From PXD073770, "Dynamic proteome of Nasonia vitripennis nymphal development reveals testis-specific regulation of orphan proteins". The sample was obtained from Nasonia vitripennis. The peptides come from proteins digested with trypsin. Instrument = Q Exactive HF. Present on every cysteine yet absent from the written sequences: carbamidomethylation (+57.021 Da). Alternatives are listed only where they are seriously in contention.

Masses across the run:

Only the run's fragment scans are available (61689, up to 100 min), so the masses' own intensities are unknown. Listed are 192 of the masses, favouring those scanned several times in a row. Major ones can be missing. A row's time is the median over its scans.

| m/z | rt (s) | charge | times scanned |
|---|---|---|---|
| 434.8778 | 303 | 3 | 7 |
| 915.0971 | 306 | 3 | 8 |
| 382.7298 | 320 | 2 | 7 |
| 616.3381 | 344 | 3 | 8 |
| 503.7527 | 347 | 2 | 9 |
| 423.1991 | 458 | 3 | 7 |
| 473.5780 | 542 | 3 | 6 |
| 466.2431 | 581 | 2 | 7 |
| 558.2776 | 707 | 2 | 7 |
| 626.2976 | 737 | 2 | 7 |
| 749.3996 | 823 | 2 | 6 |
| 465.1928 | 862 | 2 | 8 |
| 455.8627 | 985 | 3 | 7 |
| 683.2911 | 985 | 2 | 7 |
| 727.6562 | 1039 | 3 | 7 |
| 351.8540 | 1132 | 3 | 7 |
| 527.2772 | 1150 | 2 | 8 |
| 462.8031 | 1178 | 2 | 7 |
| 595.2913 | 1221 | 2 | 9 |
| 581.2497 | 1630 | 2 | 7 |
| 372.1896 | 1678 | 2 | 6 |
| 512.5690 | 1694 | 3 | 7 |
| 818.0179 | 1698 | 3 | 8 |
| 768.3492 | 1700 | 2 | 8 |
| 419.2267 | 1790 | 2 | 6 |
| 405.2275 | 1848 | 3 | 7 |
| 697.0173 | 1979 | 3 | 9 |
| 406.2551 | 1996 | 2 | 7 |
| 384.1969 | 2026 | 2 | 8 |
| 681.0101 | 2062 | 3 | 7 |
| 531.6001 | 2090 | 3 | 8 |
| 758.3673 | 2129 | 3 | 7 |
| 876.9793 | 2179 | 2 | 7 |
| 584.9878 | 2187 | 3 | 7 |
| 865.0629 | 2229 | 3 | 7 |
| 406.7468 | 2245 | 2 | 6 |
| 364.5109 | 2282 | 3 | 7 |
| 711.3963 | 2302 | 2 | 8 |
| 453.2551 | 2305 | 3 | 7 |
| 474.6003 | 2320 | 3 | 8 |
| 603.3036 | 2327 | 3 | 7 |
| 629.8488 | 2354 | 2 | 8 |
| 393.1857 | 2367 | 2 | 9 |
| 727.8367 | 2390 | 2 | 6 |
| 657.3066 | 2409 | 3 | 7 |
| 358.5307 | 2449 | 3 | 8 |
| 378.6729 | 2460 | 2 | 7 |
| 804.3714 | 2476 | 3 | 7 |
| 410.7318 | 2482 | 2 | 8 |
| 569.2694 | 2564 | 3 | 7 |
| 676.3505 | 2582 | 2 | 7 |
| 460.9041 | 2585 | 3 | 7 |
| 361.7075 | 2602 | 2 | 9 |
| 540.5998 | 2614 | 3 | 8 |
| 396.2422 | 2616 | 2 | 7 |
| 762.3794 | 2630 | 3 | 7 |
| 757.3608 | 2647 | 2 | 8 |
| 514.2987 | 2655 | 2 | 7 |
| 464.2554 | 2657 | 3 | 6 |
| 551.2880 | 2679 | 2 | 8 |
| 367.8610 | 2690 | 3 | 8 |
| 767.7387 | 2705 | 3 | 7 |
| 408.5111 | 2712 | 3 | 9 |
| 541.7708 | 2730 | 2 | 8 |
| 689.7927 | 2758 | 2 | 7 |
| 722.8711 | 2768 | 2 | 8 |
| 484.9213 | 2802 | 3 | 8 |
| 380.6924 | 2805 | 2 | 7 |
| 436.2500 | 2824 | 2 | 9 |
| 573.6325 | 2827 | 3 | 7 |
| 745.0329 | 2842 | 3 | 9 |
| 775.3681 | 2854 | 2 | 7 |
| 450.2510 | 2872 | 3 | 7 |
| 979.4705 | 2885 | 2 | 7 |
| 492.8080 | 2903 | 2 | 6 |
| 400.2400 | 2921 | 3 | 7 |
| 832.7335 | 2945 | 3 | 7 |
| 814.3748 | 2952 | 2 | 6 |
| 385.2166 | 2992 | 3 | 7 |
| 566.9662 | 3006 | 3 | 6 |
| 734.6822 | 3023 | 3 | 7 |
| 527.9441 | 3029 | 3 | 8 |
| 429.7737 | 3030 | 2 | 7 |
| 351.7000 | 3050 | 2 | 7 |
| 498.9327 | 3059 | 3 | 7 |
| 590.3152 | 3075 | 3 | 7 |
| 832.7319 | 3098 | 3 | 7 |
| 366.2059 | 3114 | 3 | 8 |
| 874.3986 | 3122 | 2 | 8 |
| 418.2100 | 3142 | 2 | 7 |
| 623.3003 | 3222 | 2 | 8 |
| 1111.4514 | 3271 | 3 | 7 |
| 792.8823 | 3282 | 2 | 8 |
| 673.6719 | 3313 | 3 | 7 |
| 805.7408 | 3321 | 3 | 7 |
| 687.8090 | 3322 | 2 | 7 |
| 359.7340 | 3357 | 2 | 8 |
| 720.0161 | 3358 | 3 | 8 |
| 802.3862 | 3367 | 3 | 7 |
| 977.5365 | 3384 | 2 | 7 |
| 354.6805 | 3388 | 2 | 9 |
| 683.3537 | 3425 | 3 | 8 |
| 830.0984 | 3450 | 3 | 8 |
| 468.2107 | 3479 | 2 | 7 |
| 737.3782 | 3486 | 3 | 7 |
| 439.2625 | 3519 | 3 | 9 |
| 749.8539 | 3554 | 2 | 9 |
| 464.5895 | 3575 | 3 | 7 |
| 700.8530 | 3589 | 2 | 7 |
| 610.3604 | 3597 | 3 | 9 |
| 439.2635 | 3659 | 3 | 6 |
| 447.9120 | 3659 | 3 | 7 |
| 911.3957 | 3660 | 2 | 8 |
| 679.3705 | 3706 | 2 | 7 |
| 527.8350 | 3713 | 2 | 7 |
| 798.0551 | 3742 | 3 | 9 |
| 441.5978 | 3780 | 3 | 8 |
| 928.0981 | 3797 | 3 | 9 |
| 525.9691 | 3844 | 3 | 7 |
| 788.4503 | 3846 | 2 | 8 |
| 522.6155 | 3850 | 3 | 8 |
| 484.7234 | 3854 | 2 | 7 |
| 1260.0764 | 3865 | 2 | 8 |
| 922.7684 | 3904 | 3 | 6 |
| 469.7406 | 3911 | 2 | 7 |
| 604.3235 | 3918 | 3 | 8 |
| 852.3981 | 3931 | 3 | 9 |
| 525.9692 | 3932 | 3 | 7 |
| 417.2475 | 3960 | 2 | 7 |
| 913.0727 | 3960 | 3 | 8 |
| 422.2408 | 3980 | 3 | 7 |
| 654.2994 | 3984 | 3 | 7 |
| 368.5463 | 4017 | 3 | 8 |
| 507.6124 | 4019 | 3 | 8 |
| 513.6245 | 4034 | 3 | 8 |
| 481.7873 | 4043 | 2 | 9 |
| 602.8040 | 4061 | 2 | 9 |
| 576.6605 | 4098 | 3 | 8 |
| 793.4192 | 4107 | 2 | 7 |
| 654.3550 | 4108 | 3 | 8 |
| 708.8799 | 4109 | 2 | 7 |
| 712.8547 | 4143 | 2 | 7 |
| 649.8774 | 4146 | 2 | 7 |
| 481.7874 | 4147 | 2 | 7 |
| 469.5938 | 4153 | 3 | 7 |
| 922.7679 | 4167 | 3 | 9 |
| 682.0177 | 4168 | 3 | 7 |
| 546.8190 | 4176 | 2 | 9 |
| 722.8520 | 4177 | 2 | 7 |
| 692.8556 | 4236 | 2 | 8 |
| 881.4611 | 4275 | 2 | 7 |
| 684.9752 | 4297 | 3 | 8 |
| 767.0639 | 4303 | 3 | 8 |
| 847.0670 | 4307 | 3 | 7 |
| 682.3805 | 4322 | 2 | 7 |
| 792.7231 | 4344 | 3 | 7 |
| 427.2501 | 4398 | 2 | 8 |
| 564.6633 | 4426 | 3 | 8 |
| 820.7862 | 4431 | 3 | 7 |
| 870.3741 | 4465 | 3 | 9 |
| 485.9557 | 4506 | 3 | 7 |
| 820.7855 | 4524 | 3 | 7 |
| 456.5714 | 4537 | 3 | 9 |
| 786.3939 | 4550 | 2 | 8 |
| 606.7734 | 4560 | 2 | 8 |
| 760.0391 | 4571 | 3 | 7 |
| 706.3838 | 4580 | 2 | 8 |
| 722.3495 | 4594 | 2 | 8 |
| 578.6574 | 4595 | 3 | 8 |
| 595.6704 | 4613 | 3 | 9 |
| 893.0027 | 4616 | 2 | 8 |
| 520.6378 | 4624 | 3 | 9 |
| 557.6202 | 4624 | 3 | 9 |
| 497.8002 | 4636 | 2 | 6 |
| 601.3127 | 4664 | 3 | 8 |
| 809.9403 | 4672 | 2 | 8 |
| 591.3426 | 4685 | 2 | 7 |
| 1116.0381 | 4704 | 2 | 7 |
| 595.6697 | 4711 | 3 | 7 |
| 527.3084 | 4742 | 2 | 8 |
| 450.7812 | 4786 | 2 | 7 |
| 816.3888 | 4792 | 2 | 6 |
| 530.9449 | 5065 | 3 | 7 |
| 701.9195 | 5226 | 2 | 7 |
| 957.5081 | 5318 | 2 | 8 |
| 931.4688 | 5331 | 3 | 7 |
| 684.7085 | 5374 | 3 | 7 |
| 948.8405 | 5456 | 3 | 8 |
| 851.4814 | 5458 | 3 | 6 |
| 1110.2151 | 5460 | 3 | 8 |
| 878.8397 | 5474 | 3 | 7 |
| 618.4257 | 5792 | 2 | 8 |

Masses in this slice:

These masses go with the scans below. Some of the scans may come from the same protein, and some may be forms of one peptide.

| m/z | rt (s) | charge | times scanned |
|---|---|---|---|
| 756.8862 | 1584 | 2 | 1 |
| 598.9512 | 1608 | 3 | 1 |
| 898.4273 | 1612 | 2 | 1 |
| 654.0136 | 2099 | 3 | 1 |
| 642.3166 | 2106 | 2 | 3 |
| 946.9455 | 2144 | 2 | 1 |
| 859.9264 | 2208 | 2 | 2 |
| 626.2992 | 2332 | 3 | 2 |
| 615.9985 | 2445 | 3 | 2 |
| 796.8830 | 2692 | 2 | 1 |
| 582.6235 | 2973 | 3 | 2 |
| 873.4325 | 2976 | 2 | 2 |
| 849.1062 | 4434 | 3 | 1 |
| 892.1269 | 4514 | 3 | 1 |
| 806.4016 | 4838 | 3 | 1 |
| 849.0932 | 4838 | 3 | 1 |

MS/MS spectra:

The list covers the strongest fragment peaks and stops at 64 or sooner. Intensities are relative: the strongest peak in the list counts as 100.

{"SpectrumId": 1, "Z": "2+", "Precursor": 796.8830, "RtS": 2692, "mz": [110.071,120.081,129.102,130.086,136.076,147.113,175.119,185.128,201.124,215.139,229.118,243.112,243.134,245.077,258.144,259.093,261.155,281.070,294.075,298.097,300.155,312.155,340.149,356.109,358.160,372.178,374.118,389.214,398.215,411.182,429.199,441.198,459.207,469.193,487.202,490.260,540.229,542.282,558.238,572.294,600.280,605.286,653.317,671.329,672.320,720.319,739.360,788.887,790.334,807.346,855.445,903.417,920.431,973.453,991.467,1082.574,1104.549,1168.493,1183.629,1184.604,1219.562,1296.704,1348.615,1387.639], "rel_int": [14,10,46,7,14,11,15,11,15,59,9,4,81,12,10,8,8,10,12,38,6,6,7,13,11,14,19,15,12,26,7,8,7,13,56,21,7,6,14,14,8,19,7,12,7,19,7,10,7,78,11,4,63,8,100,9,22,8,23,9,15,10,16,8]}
Peptide candidates:
1. LEEDIALSDDTNQK with an M+2 precursor (0.99)
Protein: Myosin heavy chain, non-muscle (A0A7M7PWB7)
Identified fragments: 129.102 -> y1-H2O+; 130.086 -> y1-NH3+; 147.113 -> y1+; 185.128 -> internal IA; 201.124 -> internal LS; 215.139 -> a2+; 229.118 -> internal DI; 243.134 -> b2+; 245.077 -> internal ED; 258.144 -> y2-NH3+; 259.093 -> internal EE; 300.155 -> internal DIA; 340.149 -> internal EDI-H2O; 356.109 -> internal EED-H2O; 358.160 -> internal EDI; 372.178 -> b3+; 374.118 -> internal EED; 389.214 -> y3+; 429.199 -> internal EDIA; 459.207 -> a4+; 469.193 -> b4-H2O+; 487.202 -> b4+; 490.260 -> y4+; 572.294 -> a5+; 600.280 -> b5+; 605.286 -> y5+; 653.317 -> b6-H2O+; 671.329 -> b6+; 720.319 -> y6+; 807.346 -> y7+; 920.431 -> y8+; 973.453 -> y9-H2O+; 991.467 -> y9+; 1104.549 -> y10+; 1348.615 -> y12+

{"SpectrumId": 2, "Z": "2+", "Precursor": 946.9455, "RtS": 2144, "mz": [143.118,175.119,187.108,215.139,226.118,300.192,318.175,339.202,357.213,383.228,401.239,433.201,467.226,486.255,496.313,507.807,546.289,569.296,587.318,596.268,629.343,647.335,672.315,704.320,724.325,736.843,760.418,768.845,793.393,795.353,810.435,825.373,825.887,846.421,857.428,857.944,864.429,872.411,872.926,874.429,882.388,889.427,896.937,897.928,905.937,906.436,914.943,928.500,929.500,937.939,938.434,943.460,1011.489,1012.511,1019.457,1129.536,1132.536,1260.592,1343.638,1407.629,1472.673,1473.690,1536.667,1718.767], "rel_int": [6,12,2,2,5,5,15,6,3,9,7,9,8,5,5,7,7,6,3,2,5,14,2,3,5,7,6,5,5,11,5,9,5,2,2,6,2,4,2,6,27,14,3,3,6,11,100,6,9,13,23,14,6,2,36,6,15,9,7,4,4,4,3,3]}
Peptide candidates:
1. DKLEM[Oxidation]QLHSAQEYER (0.99)
Protein: Myosin heavy chain, non-muscle (A0A7M7PWB7)
Identified fragments: 175.119 -> y1+; 226.118 -> b2-H2O+; 339.202 -> b3-H2O+; 357.213 -> b3+; 467.226 -> y3+; 486.255 -> b4+; 596.268 -> y4+; 672.315 -> y11-CH4SO++; 704.320 -> y11++; 724.325 -> y5+; 736.843 -> y12-CH4SO++; 768.845 -> y12++; 795.353 -> y6+; 810.435 -> b7-CH4SO+; 825.373 -> y13++; 857.428 -> y14-CH4SO++; 874.429 -> b7+; 882.388 -> y7+; 889.427 -> y14++; 914.943 -> p-CH4SO++; 937.939 -> p-H2O++; 938.434 -> p-NH3++; 1011.489 -> b8+; 1019.457 -> y8+; 1132.536 -> y9+; 1260.592 -> y10+; 1343.638 -> y11-CH4SO+; 1407.629 -> y11+; 1472.673 -> y12-CH4SO+; 1536.667 -> y12+; 1718.767 -> b14+

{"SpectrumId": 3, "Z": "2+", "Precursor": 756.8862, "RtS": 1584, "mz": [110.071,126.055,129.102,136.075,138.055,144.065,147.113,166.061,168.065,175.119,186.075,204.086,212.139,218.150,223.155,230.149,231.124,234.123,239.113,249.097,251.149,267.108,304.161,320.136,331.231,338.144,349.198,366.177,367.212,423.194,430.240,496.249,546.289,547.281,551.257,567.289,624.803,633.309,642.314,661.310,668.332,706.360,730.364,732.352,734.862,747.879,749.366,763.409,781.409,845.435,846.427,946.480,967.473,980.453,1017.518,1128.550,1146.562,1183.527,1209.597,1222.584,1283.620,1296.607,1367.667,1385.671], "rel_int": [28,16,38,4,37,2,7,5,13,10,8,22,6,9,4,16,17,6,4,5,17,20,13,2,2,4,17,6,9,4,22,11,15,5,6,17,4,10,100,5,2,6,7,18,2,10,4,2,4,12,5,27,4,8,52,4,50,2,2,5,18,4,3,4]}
Peptide candidates:
1. TKHEATIADLEER (0.99)
Protein: Myosin heavy chain, non-muscle (A0A7M7PWB7)
Identified fragments: 110.071 -> immonium H; 175.119 -> y1+; 212.139 -> b2-H2O+; 230.149 -> b2+; 239.113 -> internal HE-CO; 249.097 -> internal HE-H2O; 267.108 -> internal HE; 304.161 -> y2+; 320.136 -> internal HEA-H2O; 338.144 -> internal HEA; 349.198 -> b3-H2O+; 367.212 -> b3+; 496.249 -> b4+; 546.289 -> y4+; 567.289 -> b5+; 633.309 -> y11-H2O++; 642.314 -> y11++; 661.310 -> y5+; 668.332 -> b6+; 706.360 -> y12++; 732.352 -> y6+; 747.879 -> p-H2O++; 763.409 -> b7-H2O+; 781.409 -> b7+; 845.435 -> y7+; 946.480 -> y8+; 967.473 -> b9+; 1017.518 -> y9+; 1128.550 -> y10-H2O+; 1146.562 -> y10+; 1209.597 -> b11+; 1283.620 -> y11+
Apparently also in the isolation window: KYNKDFEEEIAK, charge 2, m/z 757.38; its peaks: 147.113 -> y1+; 218.150 -> y2+; 331.231 -> y3+; 980.453 -> y8+; 1183.527 -> b9+; 1222.584 -> y10+; 1296.607 -> b10+

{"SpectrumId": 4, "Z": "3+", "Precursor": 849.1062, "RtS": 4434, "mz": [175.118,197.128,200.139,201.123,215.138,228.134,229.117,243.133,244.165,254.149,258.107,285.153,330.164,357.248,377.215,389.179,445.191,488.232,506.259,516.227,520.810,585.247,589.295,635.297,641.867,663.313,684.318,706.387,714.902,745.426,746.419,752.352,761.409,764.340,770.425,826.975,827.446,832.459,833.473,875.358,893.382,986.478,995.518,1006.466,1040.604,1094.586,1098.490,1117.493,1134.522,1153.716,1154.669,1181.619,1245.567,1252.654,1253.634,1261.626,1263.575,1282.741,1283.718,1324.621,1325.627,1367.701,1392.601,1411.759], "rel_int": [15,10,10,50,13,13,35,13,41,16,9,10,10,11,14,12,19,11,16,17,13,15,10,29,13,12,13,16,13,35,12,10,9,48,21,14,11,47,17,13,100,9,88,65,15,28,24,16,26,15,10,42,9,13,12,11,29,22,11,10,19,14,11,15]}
Peptide candidates:
1. KKLQLNISDLEEQLEEEETTR (0.99)
Protein: Myosin heavy chain, non-muscle (A0A7M7PWB7)
Identified fragments: 175.118 -> y1+; 200.139 -> internal LN-CO; 201.123 -> internal IS; 215.138 -> internal LE-CO; 228.134 -> internal LN; 243.133 -> internal LE; 258.107 -> internal EQ; 377.215 -> y3+; 506.259 -> y4+; 520.810 -> b9++; 635.297 -> y5+; 641.867 -> b11++; 706.387 -> b12++; 761.409 -> b13-H2O++; 764.340 -> y6+; 770.425 -> b13++; 826.975 -> b14++; 875.358 -> y7-H2O+; 893.382 -> y7+; 1006.466 -> y8+; 1040.604 -> b9+; 1117.493 -> y9-NH3+; 1134.522 -> y9+; 1153.716 -> b10+; 1245.567 -> y10-H2O+; 1263.575 -> y10+; 1282.741 -> b11+; 1392.601 -> y11+; 1411.759 -> b12+
Apparently also in the isolation window: DITDASVYSPYQLPK, charge 2, m/z 848.93; its peaks: 229.117 -> b2+; 244.165 -> y2+; 330.164 -> b3+; 357.248 -> y3+; 445.191 -> b4+; 516.227 -> b5+; 745.426 -> y6+; 832.459 -> y7+; 995.518 -> y8+; 1094.586 -> y9+; 1181.619 -> y10+; 1252.654 -> y11+

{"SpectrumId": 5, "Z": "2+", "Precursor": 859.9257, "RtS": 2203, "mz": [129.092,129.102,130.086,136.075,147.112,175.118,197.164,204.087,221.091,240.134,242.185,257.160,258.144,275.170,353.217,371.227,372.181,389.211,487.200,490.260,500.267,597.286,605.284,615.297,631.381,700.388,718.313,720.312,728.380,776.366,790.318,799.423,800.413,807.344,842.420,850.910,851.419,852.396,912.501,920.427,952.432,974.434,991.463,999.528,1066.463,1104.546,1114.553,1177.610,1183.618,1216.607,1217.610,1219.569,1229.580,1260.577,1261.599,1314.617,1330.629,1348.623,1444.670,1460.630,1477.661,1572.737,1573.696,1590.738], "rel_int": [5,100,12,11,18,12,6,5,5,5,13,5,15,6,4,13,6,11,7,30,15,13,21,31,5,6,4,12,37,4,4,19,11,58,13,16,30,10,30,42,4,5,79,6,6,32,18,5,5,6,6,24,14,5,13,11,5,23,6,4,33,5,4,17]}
Peptide candidates:
1. KLEEDIALSDDTNQK (0.99)
Protein: Myosin heavy chain, non-muscle (A0A7M7PWB7)
Identified fragments: 129.102 -> y1-H2O+; 130.086 -> y1-NH3+; 147.112 -> y1+; 242.185 -> b2+; 257.160 -> y2-H2O+; 258.144 -> y2-NH3+; 275.170 -> y2+; 353.217 -> b3-H2O+; 371.227 -> b3+; 372.181 -> y3-NH3+; 389.211 -> y3+; 487.200 -> internal LEED; 490.260 -> y4+; 500.267 -> b4+; 597.286 -> b5-H2O+; 605.284 -> y5+; 615.297 -> b5+; 700.388 -> a6+; 720.312 -> y6+; 728.380 -> b6+; 790.318 -> y7-NH3+; 799.423 -> b7+; 807.344 -> y7+; 850.910 -> p-H2O++; 851.419 -> p-H2O++ 13C; 912.501 -> b8+; 920.427 -> y8+; 974.434 -> y9-NH3+; 991.463 -> y9+; 999.528 -> b9+; 1104.546 -> y10+; 1114.553 -> b10+; 1219.569 -> y11+; 1229.580 -> b11+; 1330.629 -> b12+; 1348.623 -> y12+; 1444.670 -> b13+; 1460.630 -> y13-NH3+; 1477.661 -> y13+; 1572.737 -> b14+; 1573.696 -> y14-NH3+; 1590.738 -> y14+

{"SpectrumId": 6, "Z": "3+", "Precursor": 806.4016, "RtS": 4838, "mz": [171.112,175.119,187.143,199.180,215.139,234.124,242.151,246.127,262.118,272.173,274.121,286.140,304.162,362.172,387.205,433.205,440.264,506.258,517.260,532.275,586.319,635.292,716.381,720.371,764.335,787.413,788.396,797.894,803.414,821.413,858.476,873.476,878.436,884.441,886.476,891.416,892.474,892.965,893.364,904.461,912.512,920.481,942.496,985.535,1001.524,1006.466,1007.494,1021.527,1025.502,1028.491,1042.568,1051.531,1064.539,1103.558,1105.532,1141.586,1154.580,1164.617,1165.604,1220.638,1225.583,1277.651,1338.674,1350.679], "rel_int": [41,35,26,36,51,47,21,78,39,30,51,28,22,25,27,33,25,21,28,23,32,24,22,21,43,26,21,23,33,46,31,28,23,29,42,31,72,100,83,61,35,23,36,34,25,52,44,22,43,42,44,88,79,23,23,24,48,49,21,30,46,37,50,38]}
Compared with scan 4, this peptide measures about 128.11 Da lighter. The peaks in common include scan 4's y1+, y4+, y5+, y6+ and y8+.
Peptide candidates:
1. KLQLNISDLEEQLEEEETTR (0.90)
Protein: Myosin heavy chain, non-muscle (A0A7M7PWB7)
Identified fragments: 175.119 -> y1+; 506.258 -> y4+; 635.292 -> y5+; 764.335 -> y6+; 912.512 -> b8+; 1006.466 -> y8+
Apparently also in the isolation window: AVDFVVPGPGKLELTWTSPSGEK, charge 3, m/z 805.43; its peaks: 171.112 -> b2+; 286.140 -> b3+; 433.205 -> b4+; 517.260 -> y5+; 532.275 -> b5+; 891.416 -> y8+

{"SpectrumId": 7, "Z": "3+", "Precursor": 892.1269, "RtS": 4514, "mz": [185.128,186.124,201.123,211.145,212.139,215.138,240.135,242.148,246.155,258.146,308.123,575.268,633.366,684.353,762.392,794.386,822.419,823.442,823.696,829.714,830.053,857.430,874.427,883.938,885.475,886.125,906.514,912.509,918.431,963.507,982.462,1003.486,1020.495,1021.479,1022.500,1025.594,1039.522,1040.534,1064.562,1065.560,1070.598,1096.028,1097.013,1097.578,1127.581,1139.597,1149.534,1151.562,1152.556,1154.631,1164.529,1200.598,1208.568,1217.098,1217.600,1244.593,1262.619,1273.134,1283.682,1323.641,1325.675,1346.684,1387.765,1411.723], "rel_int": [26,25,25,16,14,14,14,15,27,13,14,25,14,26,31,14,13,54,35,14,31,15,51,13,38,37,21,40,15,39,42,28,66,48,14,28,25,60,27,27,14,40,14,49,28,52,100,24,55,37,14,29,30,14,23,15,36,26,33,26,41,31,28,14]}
Peptide candidates:
1. KLQLNISDLEEQLEEEETTRQK with an M+1 precursor (0.99)
Protein: Myosin heavy chain, non-muscle (A0A7M7PWB7)
Identified fragments: 258.146 -> y2-NH3+; 575.268 -> y9++; 633.366 -> y5+; 874.427 -> y7-NH3+; 886.125 -> p-NH3+++; 912.509 -> b8+; 982.462 -> y16++; 1020.495 -> y8+; 1025.594 -> b9+; 1096.028 -> y18++; 1149.534 -> y9+; 1152.556 -> y19++; 1154.631 -> b10+; 1244.593 -> y10-H2O+; 1262.619 -> y10+; 1273.134 -> y21++; 1283.682 -> b11+; 1411.723 -> b12+

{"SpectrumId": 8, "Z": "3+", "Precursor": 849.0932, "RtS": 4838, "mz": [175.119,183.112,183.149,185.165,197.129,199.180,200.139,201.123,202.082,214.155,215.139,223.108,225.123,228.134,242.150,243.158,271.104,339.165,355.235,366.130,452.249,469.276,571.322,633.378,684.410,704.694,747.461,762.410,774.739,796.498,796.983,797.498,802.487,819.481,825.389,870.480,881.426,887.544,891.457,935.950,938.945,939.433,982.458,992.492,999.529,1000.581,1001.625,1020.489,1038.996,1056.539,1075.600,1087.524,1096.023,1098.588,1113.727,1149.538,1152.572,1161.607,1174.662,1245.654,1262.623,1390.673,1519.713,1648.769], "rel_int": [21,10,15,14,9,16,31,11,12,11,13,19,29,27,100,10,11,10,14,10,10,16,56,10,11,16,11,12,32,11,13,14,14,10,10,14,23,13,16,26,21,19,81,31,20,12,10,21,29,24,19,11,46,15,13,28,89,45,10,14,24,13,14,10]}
Peptide candidates:
1. LQLNISDLEEQLEEEETTRQK (0.99)
Protein: Myosin heavy chain, non-muscle (A0A7M7PWB7)
Identified fragments: 183.112 -> internal IS-H2O; 200.139 -> internal LN-CO; 201.123 -> internal IS; 214.155 -> a2+; 225.123 -> b2-NH3+; 228.134 -> internal LN; 242.150 -> b2+; 355.235 -> b3+; 452.249 -> b4-NH3+; 469.276 -> b4+; 633.378 -> y5+; 762.410 -> y6+; 881.426 -> y14++; 891.457 -> y7+; 938.945 -> y15++; 982.458 -> y16++; 1020.489 -> y8+; 1038.996 -> y17++; 1087.524 -> y18-NH3++; 1096.023 -> y18++; 1149.538 -> y9+; 1152.572 -> y19++; 1262.623 -> y10+; 1390.673 -> y11+; 1519.713 -> y12+; 1648.769 -> y13+
Apparently also in the isolation window: NSSYFVEWIPNNVK, charge 2, m/z 848.92; its peaks: 202.082 -> b2+; 571.322 -> y5+; 870.480 -> y7+; 999.529 -> y8+; 1098.588 -> y9+; 1245.654 -> y10+

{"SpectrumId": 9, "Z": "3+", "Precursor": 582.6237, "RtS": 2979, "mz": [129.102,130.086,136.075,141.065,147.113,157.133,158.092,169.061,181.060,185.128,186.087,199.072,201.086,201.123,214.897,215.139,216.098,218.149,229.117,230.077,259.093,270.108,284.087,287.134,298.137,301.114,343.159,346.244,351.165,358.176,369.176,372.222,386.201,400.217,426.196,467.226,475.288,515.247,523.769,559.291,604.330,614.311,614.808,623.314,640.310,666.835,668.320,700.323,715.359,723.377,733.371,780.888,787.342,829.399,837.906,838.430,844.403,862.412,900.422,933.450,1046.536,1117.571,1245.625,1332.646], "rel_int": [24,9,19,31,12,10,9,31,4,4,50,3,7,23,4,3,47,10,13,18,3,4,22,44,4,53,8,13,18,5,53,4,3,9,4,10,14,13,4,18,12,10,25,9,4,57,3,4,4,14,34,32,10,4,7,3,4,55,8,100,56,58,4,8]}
Peptide candidates:
1. ANDLSQALAEEEEKAK (0.99)
Protein: Myosin heavy chain, non-muscle (A0A7M7PWB7)
Identified fragments: 129.102 -> y1-H2O+; 130.086 -> y1-NH3+; 147.113 -> y1+; 157.133 -> internal AL-CO; 158.092 -> a2+; 169.061 -> b2-NH3+; 185.128 -> internal AL; 186.087 -> b2+; 201.086 -> internal AE; 201.123 -> y2-NH3+; 216.098 -> internal SQ; 218.149 -> y2+; 229.117 -> internal DL; 230.077 -> internal ND; 259.093 -> internal EE; 284.087 -> b3-NH3+; 287.134 -> internal SQA; 301.114 -> b3+; 343.159 -> internal NDL; 346.244 -> y3+; 400.217 -> internal LSQA; 467.226 -> y8++; 475.288 -> y4+; 523.769 -> y9++; 559.291 -> y10++; 604.330 -> y5+; 614.311 -> y11-H2O++; 614.808 -> y11-NH3++; 623.314 -> y11++; 666.835 -> y12++; 700.323 -> b7+; 715.359 -> y6-H2O+; 723.377 -> y13++; 733.371 -> y6+; 780.888 -> y14++; 829.399 -> y15-NH3++; 837.906 -> y15++; 844.403 -> y7-H2O+; 862.412 -> y7+; 933.450 -> y8+; 1046.536 -> y9+; 1117.571 -> y10+; 1245.625 -> y11+; 1332.646 -> y12+

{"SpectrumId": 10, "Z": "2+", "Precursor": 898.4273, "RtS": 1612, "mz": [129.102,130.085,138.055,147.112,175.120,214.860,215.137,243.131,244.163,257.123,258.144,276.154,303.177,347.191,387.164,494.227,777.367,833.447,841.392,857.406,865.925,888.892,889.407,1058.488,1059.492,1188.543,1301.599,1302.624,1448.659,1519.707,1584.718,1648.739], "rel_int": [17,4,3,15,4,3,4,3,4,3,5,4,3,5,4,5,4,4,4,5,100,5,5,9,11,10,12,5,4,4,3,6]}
Peptide candidates:
1. IEEEEERTTALM[Oxidation]AEK with an M+1 precursor (0.99)
Protein: Myosin heavy chain, non-muscle (A0A7M7PWB7)
Identified fragments: 129.102 -> y1-H2O+; 130.085 -> y1-NH3+; 147.112 -> y1+; 215.137 -> a2+; 243.131 -> b2+; 258.144 -> y2-H2O+; 276.154 -> y2+; 347.191 -> y3+; 494.227 -> y4+; 841.392 -> y14++; 865.925 -> p-CH4SO++; 889.407 -> p-NH3++; 1188.543 -> b10+; 1301.599 -> b11+; 1448.659 -> b12+; 1519.707 -> b13+; 1648.739 -> b14+

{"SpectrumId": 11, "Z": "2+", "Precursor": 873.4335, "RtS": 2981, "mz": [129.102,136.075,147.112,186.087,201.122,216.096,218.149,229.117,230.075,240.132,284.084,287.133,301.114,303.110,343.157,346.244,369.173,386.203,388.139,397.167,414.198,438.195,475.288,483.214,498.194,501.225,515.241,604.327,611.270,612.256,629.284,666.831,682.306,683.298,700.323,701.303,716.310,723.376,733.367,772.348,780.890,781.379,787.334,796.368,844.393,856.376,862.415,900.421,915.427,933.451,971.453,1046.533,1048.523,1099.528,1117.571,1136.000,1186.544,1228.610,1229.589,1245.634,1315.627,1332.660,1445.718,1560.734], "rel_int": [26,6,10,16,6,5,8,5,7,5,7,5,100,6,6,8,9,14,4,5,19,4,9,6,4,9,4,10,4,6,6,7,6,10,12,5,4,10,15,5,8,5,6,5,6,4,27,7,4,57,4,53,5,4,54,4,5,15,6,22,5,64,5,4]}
The same neutral mass as scan 9, at another charge and at about the same time. Recurring here: scan 9's y8+, y9+, y10+, y11+, y12+, y12++, y13++ and y14++.
Peptide candidates:
1. ANDLSQALAEEEEKAK (0.99)
Protein: Myosin heavy chain, non-muscle (A0A7M7PWB7)
Identified fragments: 129.102 -> y1-H2O+; 147.112 -> y1+; 186.087 -> b2+; 201.122 -> y2-NH3+; 216.096 -> internal SQ; 218.149 -> y2+; 229.117 -> internal DL; 230.075 -> internal ND; 284.084 -> b3-NH3+; 287.133 -> internal SQA; 301.114 -> b3+; 343.157 -> internal NDL; 346.244 -> y3+; 386.203 -> a4+; 397.167 -> b4-NH3+; 414.198 -> b4+; 475.288 -> y4+; 483.214 -> b5-H2O+; 501.225 -> b5+; 604.327 -> y5+; 611.270 -> b6-H2O+; 612.256 -> b6-NH3+; 629.284 -> b6+; 666.831 -> y12++; 682.306 -> b7-H2O+; 683.298 -> b7-NH3+; 700.323 -> b7+; 723.376 -> y13++; 733.367 -> y6+; 780.890 -> y14++; 844.393 -> y7-H2O+; 862.415 -> y7+; 933.451 -> y8+; 1046.533 -> y9+; 1117.571 -> y10+; 1228.610 -> y11-NH3+; 1245.634 -> y11+; 1315.627 -> y12-NH3+; 1332.660 -> y12+

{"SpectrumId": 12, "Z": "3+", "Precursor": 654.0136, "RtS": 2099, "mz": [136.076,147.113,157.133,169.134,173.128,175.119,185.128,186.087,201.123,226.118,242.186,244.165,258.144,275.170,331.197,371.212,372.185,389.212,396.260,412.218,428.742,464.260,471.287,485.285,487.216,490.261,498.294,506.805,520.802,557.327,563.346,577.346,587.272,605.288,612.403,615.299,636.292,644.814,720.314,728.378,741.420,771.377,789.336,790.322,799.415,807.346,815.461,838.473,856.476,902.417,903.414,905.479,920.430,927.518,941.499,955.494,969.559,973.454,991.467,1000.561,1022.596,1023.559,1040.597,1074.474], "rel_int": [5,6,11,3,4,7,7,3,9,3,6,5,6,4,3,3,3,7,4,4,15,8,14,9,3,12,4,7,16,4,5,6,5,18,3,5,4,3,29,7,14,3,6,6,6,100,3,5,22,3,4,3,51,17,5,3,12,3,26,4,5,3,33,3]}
Against scan 5, the neutral mass is about 241.18 Da heavier. The peaks in common include that scan's y2+, y3+, y4+, y5+, y6+, y7+, y8+ and y9+. Shifted by that mass: that scan's b3+ to 612.403 (b5+ here), b5+ to 856.476 (b7+ here), b6+ to 969.559 (b8+ here), b7+ to 1040.597 (b9+ here).
Peptide candidates:
1. IKKLEEDIALSDDTNQK (0.99)
Protein: Myosin heavy chain, non-muscle (A0A7M7PWB7)
Identified fragments: 147.113 -> y1+; 157.133 -> internal IA-CO; 173.128 -> internal LS-CO; 185.128 -> internal IA; 201.123 -> internal LS; 242.186 -> b2+; 258.144 -> y2-NH3+; 275.170 -> y2+; 372.185 -> y3-NH3+; 389.212 -> y3+; 428.742 -> b7++; 485.285 -> b8++; 490.261 -> y4+; 520.802 -> b9++; 577.346 -> b10++; 587.272 -> y5-H2O+; 605.288 -> y5+; 612.403 -> b5+; 720.314 -> y6+; 789.336 -> y7-H2O+; 790.322 -> y7-NH3+; 807.346 -> y7+; 838.473 -> b7-H2O+; 856.476 -> b7+; 902.417 -> y8-H2O+; 920.430 -> y8+; 969.559 -> b8+; 973.454 -> y9-H2O+; 991.467 -> y9+; 1022.596 -> b9-H2O+; 1040.597 -> b9+

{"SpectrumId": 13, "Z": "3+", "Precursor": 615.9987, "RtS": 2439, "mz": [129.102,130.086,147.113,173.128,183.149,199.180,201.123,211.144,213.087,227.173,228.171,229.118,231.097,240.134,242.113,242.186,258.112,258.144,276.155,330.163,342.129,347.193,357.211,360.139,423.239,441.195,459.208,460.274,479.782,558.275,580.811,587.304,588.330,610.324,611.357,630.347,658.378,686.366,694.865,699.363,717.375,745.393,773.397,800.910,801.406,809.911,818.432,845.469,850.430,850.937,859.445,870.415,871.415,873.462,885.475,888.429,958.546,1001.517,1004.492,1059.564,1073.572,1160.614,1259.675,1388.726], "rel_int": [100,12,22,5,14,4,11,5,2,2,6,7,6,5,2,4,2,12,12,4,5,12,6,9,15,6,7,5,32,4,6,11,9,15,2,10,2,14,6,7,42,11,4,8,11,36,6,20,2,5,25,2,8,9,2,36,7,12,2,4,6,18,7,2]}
Peptide candidates:
1. KVETEVSDLKEQLAEK (0.99)
Protein: Myosin heavy chain, non-muscle (A0A7M7PWB7)
Identified fragments: 129.102 -> y1-H2O+; 130.086 -> y1-NH3+; 147.113 -> y1+; 201.123 -> internal VE-CO; 211.144 -> b2-NH3+; 213.087 -> internal ET-H2O; 228.171 -> b2+; 229.118 -> internal VE; 231.097 -> internal ET; 242.186 -> internal LK; 258.144 -> y2-H2O+; 276.155 -> y2+; 330.163 -> y3-NH3+; 342.129 -> internal ETE-H2O; 347.193 -> y3+; 357.211 -> b3+; 360.139 -> internal ETE; 423.239 -> y7++; 459.208 -> internal VETE; 460.274 -> y4+; 479.782 -> y8++; 580.811 -> y10++; 587.304 -> b5+; 588.330 -> y5+; 610.324 -> p-NH3+++; 630.347 -> y11++; 658.378 -> a6+; 686.366 -> b6+; 694.865 -> y12++; 699.363 -> y6-H2O+; 717.375 -> y6+; 745.393 -> y13++; 773.397 -> b7+; 800.910 -> y14-H2O++; 801.406 -> y14-NH3++; 809.911 -> y14++; 845.469 -> y7+; 850.430 -> b15++; 850.937 -> y15-NH3++; 859.445 -> y15++; 870.415 -> b8-H2O+; 871.415 -> b8-NH3+; 888.429 -> b8+; 958.546 -> y8+; 1001.517 -> b9+; 1073.572 -> y9+; 1160.614 -> y10+; 1259.675 -> y11+; 1388.726 -> y12+

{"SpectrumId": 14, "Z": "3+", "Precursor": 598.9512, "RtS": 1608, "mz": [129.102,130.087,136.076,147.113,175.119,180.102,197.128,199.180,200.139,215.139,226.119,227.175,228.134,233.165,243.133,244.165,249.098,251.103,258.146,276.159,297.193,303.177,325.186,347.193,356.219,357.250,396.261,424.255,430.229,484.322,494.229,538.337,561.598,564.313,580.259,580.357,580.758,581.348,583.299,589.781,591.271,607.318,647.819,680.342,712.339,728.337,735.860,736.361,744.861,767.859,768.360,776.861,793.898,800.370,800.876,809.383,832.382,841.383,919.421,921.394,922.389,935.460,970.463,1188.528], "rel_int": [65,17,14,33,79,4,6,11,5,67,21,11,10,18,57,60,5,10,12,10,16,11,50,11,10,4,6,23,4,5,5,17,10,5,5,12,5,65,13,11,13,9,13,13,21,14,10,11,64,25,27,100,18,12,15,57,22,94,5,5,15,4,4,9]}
Peptide candidates:
1. IEEEEERTTALM[Oxidation]AEK (0.99)
Protein: Myosin heavy chain, non-muscle (A0A7M7PWB7)
Identified fragments: 129.102 -> y1-H2O+; 130.087 -> y1-NH3+; 147.113 -> y1+; 215.139 -> a2+; 243.133 -> b2+; 258.146 -> y2-H2O+; 276.159 -> y2+; 347.193 -> y3+; 430.229 -> y4-CH4SO+; 494.229 -> y4+; 583.299 -> y10++; 607.318 -> y5+; 647.819 -> y11++; 680.342 -> y12-CH4SO++; 712.339 -> y12++; 744.861 -> y13-CH4SO++; 767.859 -> y13-H2O++; 768.360 -> y13-H2O++ 13C; 776.861 -> y13++; 809.383 -> y14-CH4SO++; 832.382 -> y14-H2O++; 841.383 -> y14++; 1188.528 -> b10+
Apparently also in the isolation window: LLELHGDGGSAK, charge 2, m/z 598.82; its peaks: 227.175 -> b2+; 356.219 -> b3+; 591.271 -> y7+; 728.337 -> y8+; 970.463 -> y10+

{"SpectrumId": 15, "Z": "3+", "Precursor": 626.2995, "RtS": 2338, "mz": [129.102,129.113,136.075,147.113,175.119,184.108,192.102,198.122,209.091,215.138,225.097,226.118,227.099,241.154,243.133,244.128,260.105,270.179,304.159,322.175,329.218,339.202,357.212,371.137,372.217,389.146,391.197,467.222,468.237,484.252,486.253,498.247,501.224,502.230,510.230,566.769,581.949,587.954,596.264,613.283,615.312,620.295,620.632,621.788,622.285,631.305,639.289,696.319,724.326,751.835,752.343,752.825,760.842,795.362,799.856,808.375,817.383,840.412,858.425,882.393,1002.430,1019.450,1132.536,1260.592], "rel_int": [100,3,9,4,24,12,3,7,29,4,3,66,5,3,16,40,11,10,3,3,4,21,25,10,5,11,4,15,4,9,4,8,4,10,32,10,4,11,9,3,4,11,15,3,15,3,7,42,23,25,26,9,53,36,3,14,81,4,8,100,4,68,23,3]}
Compared with scan 2, the neutral mass is about 16.00 Da lighter. Recurring here: scan 2's y3+, y4+, y5+, y6+, y7+, y8+, y9+ and y10+. Shifted by that mass, divided by the ion's charge: scan 2's b7+ to 858.425, y11++ to 696.319, y12++ to 760.842, y13++ to 817.383.
Peptide candidates:
1. DKLEMQLHSAQEYER (0.99)
Protein: Myosin heavy chain, non-muscle (A0A7M7PWB7)
Identified fragments: 129.113 -> immonium R; 136.075 -> immonium Y; 175.119 -> y1+; 215.138 -> internal LE-CO; 225.097 -> internal HS; 226.118 -> b2-H2O+; 227.099 -> b2-NH3+; 243.133 -> internal LE; 244.128 -> b2+; 260.105 -> internal MQ; 304.159 -> y2+; 329.218 -> a3+; 339.202 -> b3-H2O+; 357.212 -> b3+; 371.137 -> internal EMQ-H2O; 389.146 -> internal EMQ; 467.222 -> y3+; 486.253 -> b4+; 498.247 -> b8++; 501.224 -> y8-H2O++; 502.230 -> internal LEMQ; 510.230 -> y8++; 566.769 -> y9++; 587.954 -> y14+++; 596.264 -> y4+; 620.295 -> p-H2O+++; 620.632 -> p-H2O+++ 13C; 621.788 -> y10-H2O++; 622.285 -> y10-NH3++; 696.319 -> y11++; 724.326 -> y5+; 751.835 -> y12-H2O++; 752.343 -> y12-H2O++ 13C; 760.842 -> y12++; 795.362 -> y6+; 808.375 -> y13-H2O++; 817.383 -> y13++; 858.425 -> b7+; 882.393 -> y7+; 1002.430 -> y8-NH3+; 1019.450 -> y8+; 1132.536 -> y9+; 1260.592 -> y10+

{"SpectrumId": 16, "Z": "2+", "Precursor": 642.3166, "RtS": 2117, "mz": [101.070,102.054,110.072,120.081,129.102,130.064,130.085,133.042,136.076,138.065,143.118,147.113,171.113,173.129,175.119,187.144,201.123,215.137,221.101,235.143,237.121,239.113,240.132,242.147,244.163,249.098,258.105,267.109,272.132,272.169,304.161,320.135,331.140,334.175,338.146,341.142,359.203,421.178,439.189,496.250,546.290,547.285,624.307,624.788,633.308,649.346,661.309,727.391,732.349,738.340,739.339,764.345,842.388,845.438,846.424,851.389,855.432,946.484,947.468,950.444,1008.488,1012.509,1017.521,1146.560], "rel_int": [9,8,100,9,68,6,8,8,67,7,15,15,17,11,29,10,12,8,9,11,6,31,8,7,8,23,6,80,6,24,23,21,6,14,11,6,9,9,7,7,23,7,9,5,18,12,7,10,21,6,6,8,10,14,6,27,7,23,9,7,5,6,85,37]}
Relative to scan 3, this peptide measures about 229.14 Da lighter. Shared peaks include that scan's y2+, y4+, y5+, y6+, y7+, y8+, y9+ and y10+. Moved by the same mass: that scan's b4+ to 267.109 (b2+ here), b5+ to 338.146 (b3+ here), b6+ to 439.189 (b4+ here), b9+ to 738.340 (b7+ here).
Peptide candidates:
1. HEATIADLEER (0.99)
Protein: Myosin heavy chain, non-muscle (A0A7M7PWB7)
Identified fragments: 102.054 -> immonium E; 110.072 -> immonium H; 175.119 -> y1+; 187.144 -> internal TI-CO; 215.137 -> internal TI; 239.113 -> a2+; 249.098 -> b2-H2O+; 267.109 -> b2+; 304.161 -> y2+; 320.135 -> b3-H2O+; 338.146 -> b3+; 421.178 -> b4-H2O+; 439.189 -> b4+; 546.290 -> y4+; 633.308 -> p-H2O++; 661.309 -> y5+; 732.349 -> y6+; 738.340 -> b7+; 845.438 -> y7+; 946.484 -> y8+; 1017.521 -> y9+; 1146.560 -> y10+

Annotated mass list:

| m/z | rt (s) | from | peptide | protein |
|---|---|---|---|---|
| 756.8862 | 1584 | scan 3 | TKHEATIADLEER | Myosin heavy chain, non-muscle (A0A7M7PWB7) |
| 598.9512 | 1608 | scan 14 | IEEEEERTTALM[Oxidation]AEK | Myosin heavy chain, non-muscle (A0A7M7PWB7) |
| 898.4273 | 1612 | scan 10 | IEEEEERTTALM[Oxidation]AEK with an M+1 precursor | Myosin heavy chain, non-muscle (A0A7M7PWB7) |
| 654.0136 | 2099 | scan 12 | IKKLEEDIALSDDTNQK | Myosin heavy chain, non-muscle (A0A7M7PWB7) |
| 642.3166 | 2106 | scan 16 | HEATIADLEER | Myosin heavy chain, non-muscle (A0A7M7PWB7) |
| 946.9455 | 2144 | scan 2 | DKLEM[Oxidation]QLHSAQEYER | Myosin heavy chain, non-muscle (A0A7M7PWB7) |
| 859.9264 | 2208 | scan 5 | KLEEDIALSDDTNQK | Myosin heavy chain, non-muscle (A0A7M7PWB7) |
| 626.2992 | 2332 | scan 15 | DKLEMQLHSAQEYER | Myosin heavy chain, non-muscle (A0A7M7PWB7) |
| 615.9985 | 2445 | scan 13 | KVETEVSDLKEQLAEK | Myosin heavy chain, non-muscle (A0A7M7PWB7) |
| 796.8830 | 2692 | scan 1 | LEEDIALSDDTNQK with an M+2 precursor | Myosin heavy chain, non-muscle (A0A7M7PWB7) |
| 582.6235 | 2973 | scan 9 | ANDLSQALAEEEEKAK | Myosin heavy chain, non-muscle (A0A7M7PWB7) |
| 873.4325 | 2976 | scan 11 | ANDLSQALAEEEEKAK | Myosin heavy chain, non-muscle (A0A7M7PWB7) |
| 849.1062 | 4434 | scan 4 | KKLQLNISDLEEQLEEEETTR | Myosin heavy chain, non-muscle (A0A7M7PWB7) |
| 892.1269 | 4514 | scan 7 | KLQLNISDLEEQLEEEETTRQK with an M+1 precursor | Myosin heavy chain, non-muscle (A0A7M7PWB7) |
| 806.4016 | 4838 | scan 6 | KLQLNISDLEEQLEEEETTR | Myosin heavy chain, non-muscle (A0A7M7PWB7) |
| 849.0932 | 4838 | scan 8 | LQLNISDLEEQLEEEETTRQK | Myosin heavy chain, non-muscle (A0A7M7PWB7) |

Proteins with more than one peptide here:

- Scans 1, 2, 3, 4, 5, 6, 7, 8, 9, 10, 11, 12, 13, 14, 15 and 16: 13 peptides of Myosin heavy chain, non-muscle (A0A7M7PWB7). These scans cover residues 877-891, 942-979, 991-1007, 1019-1034, 1041-1053 and 1070-1085 of its 2009 residues.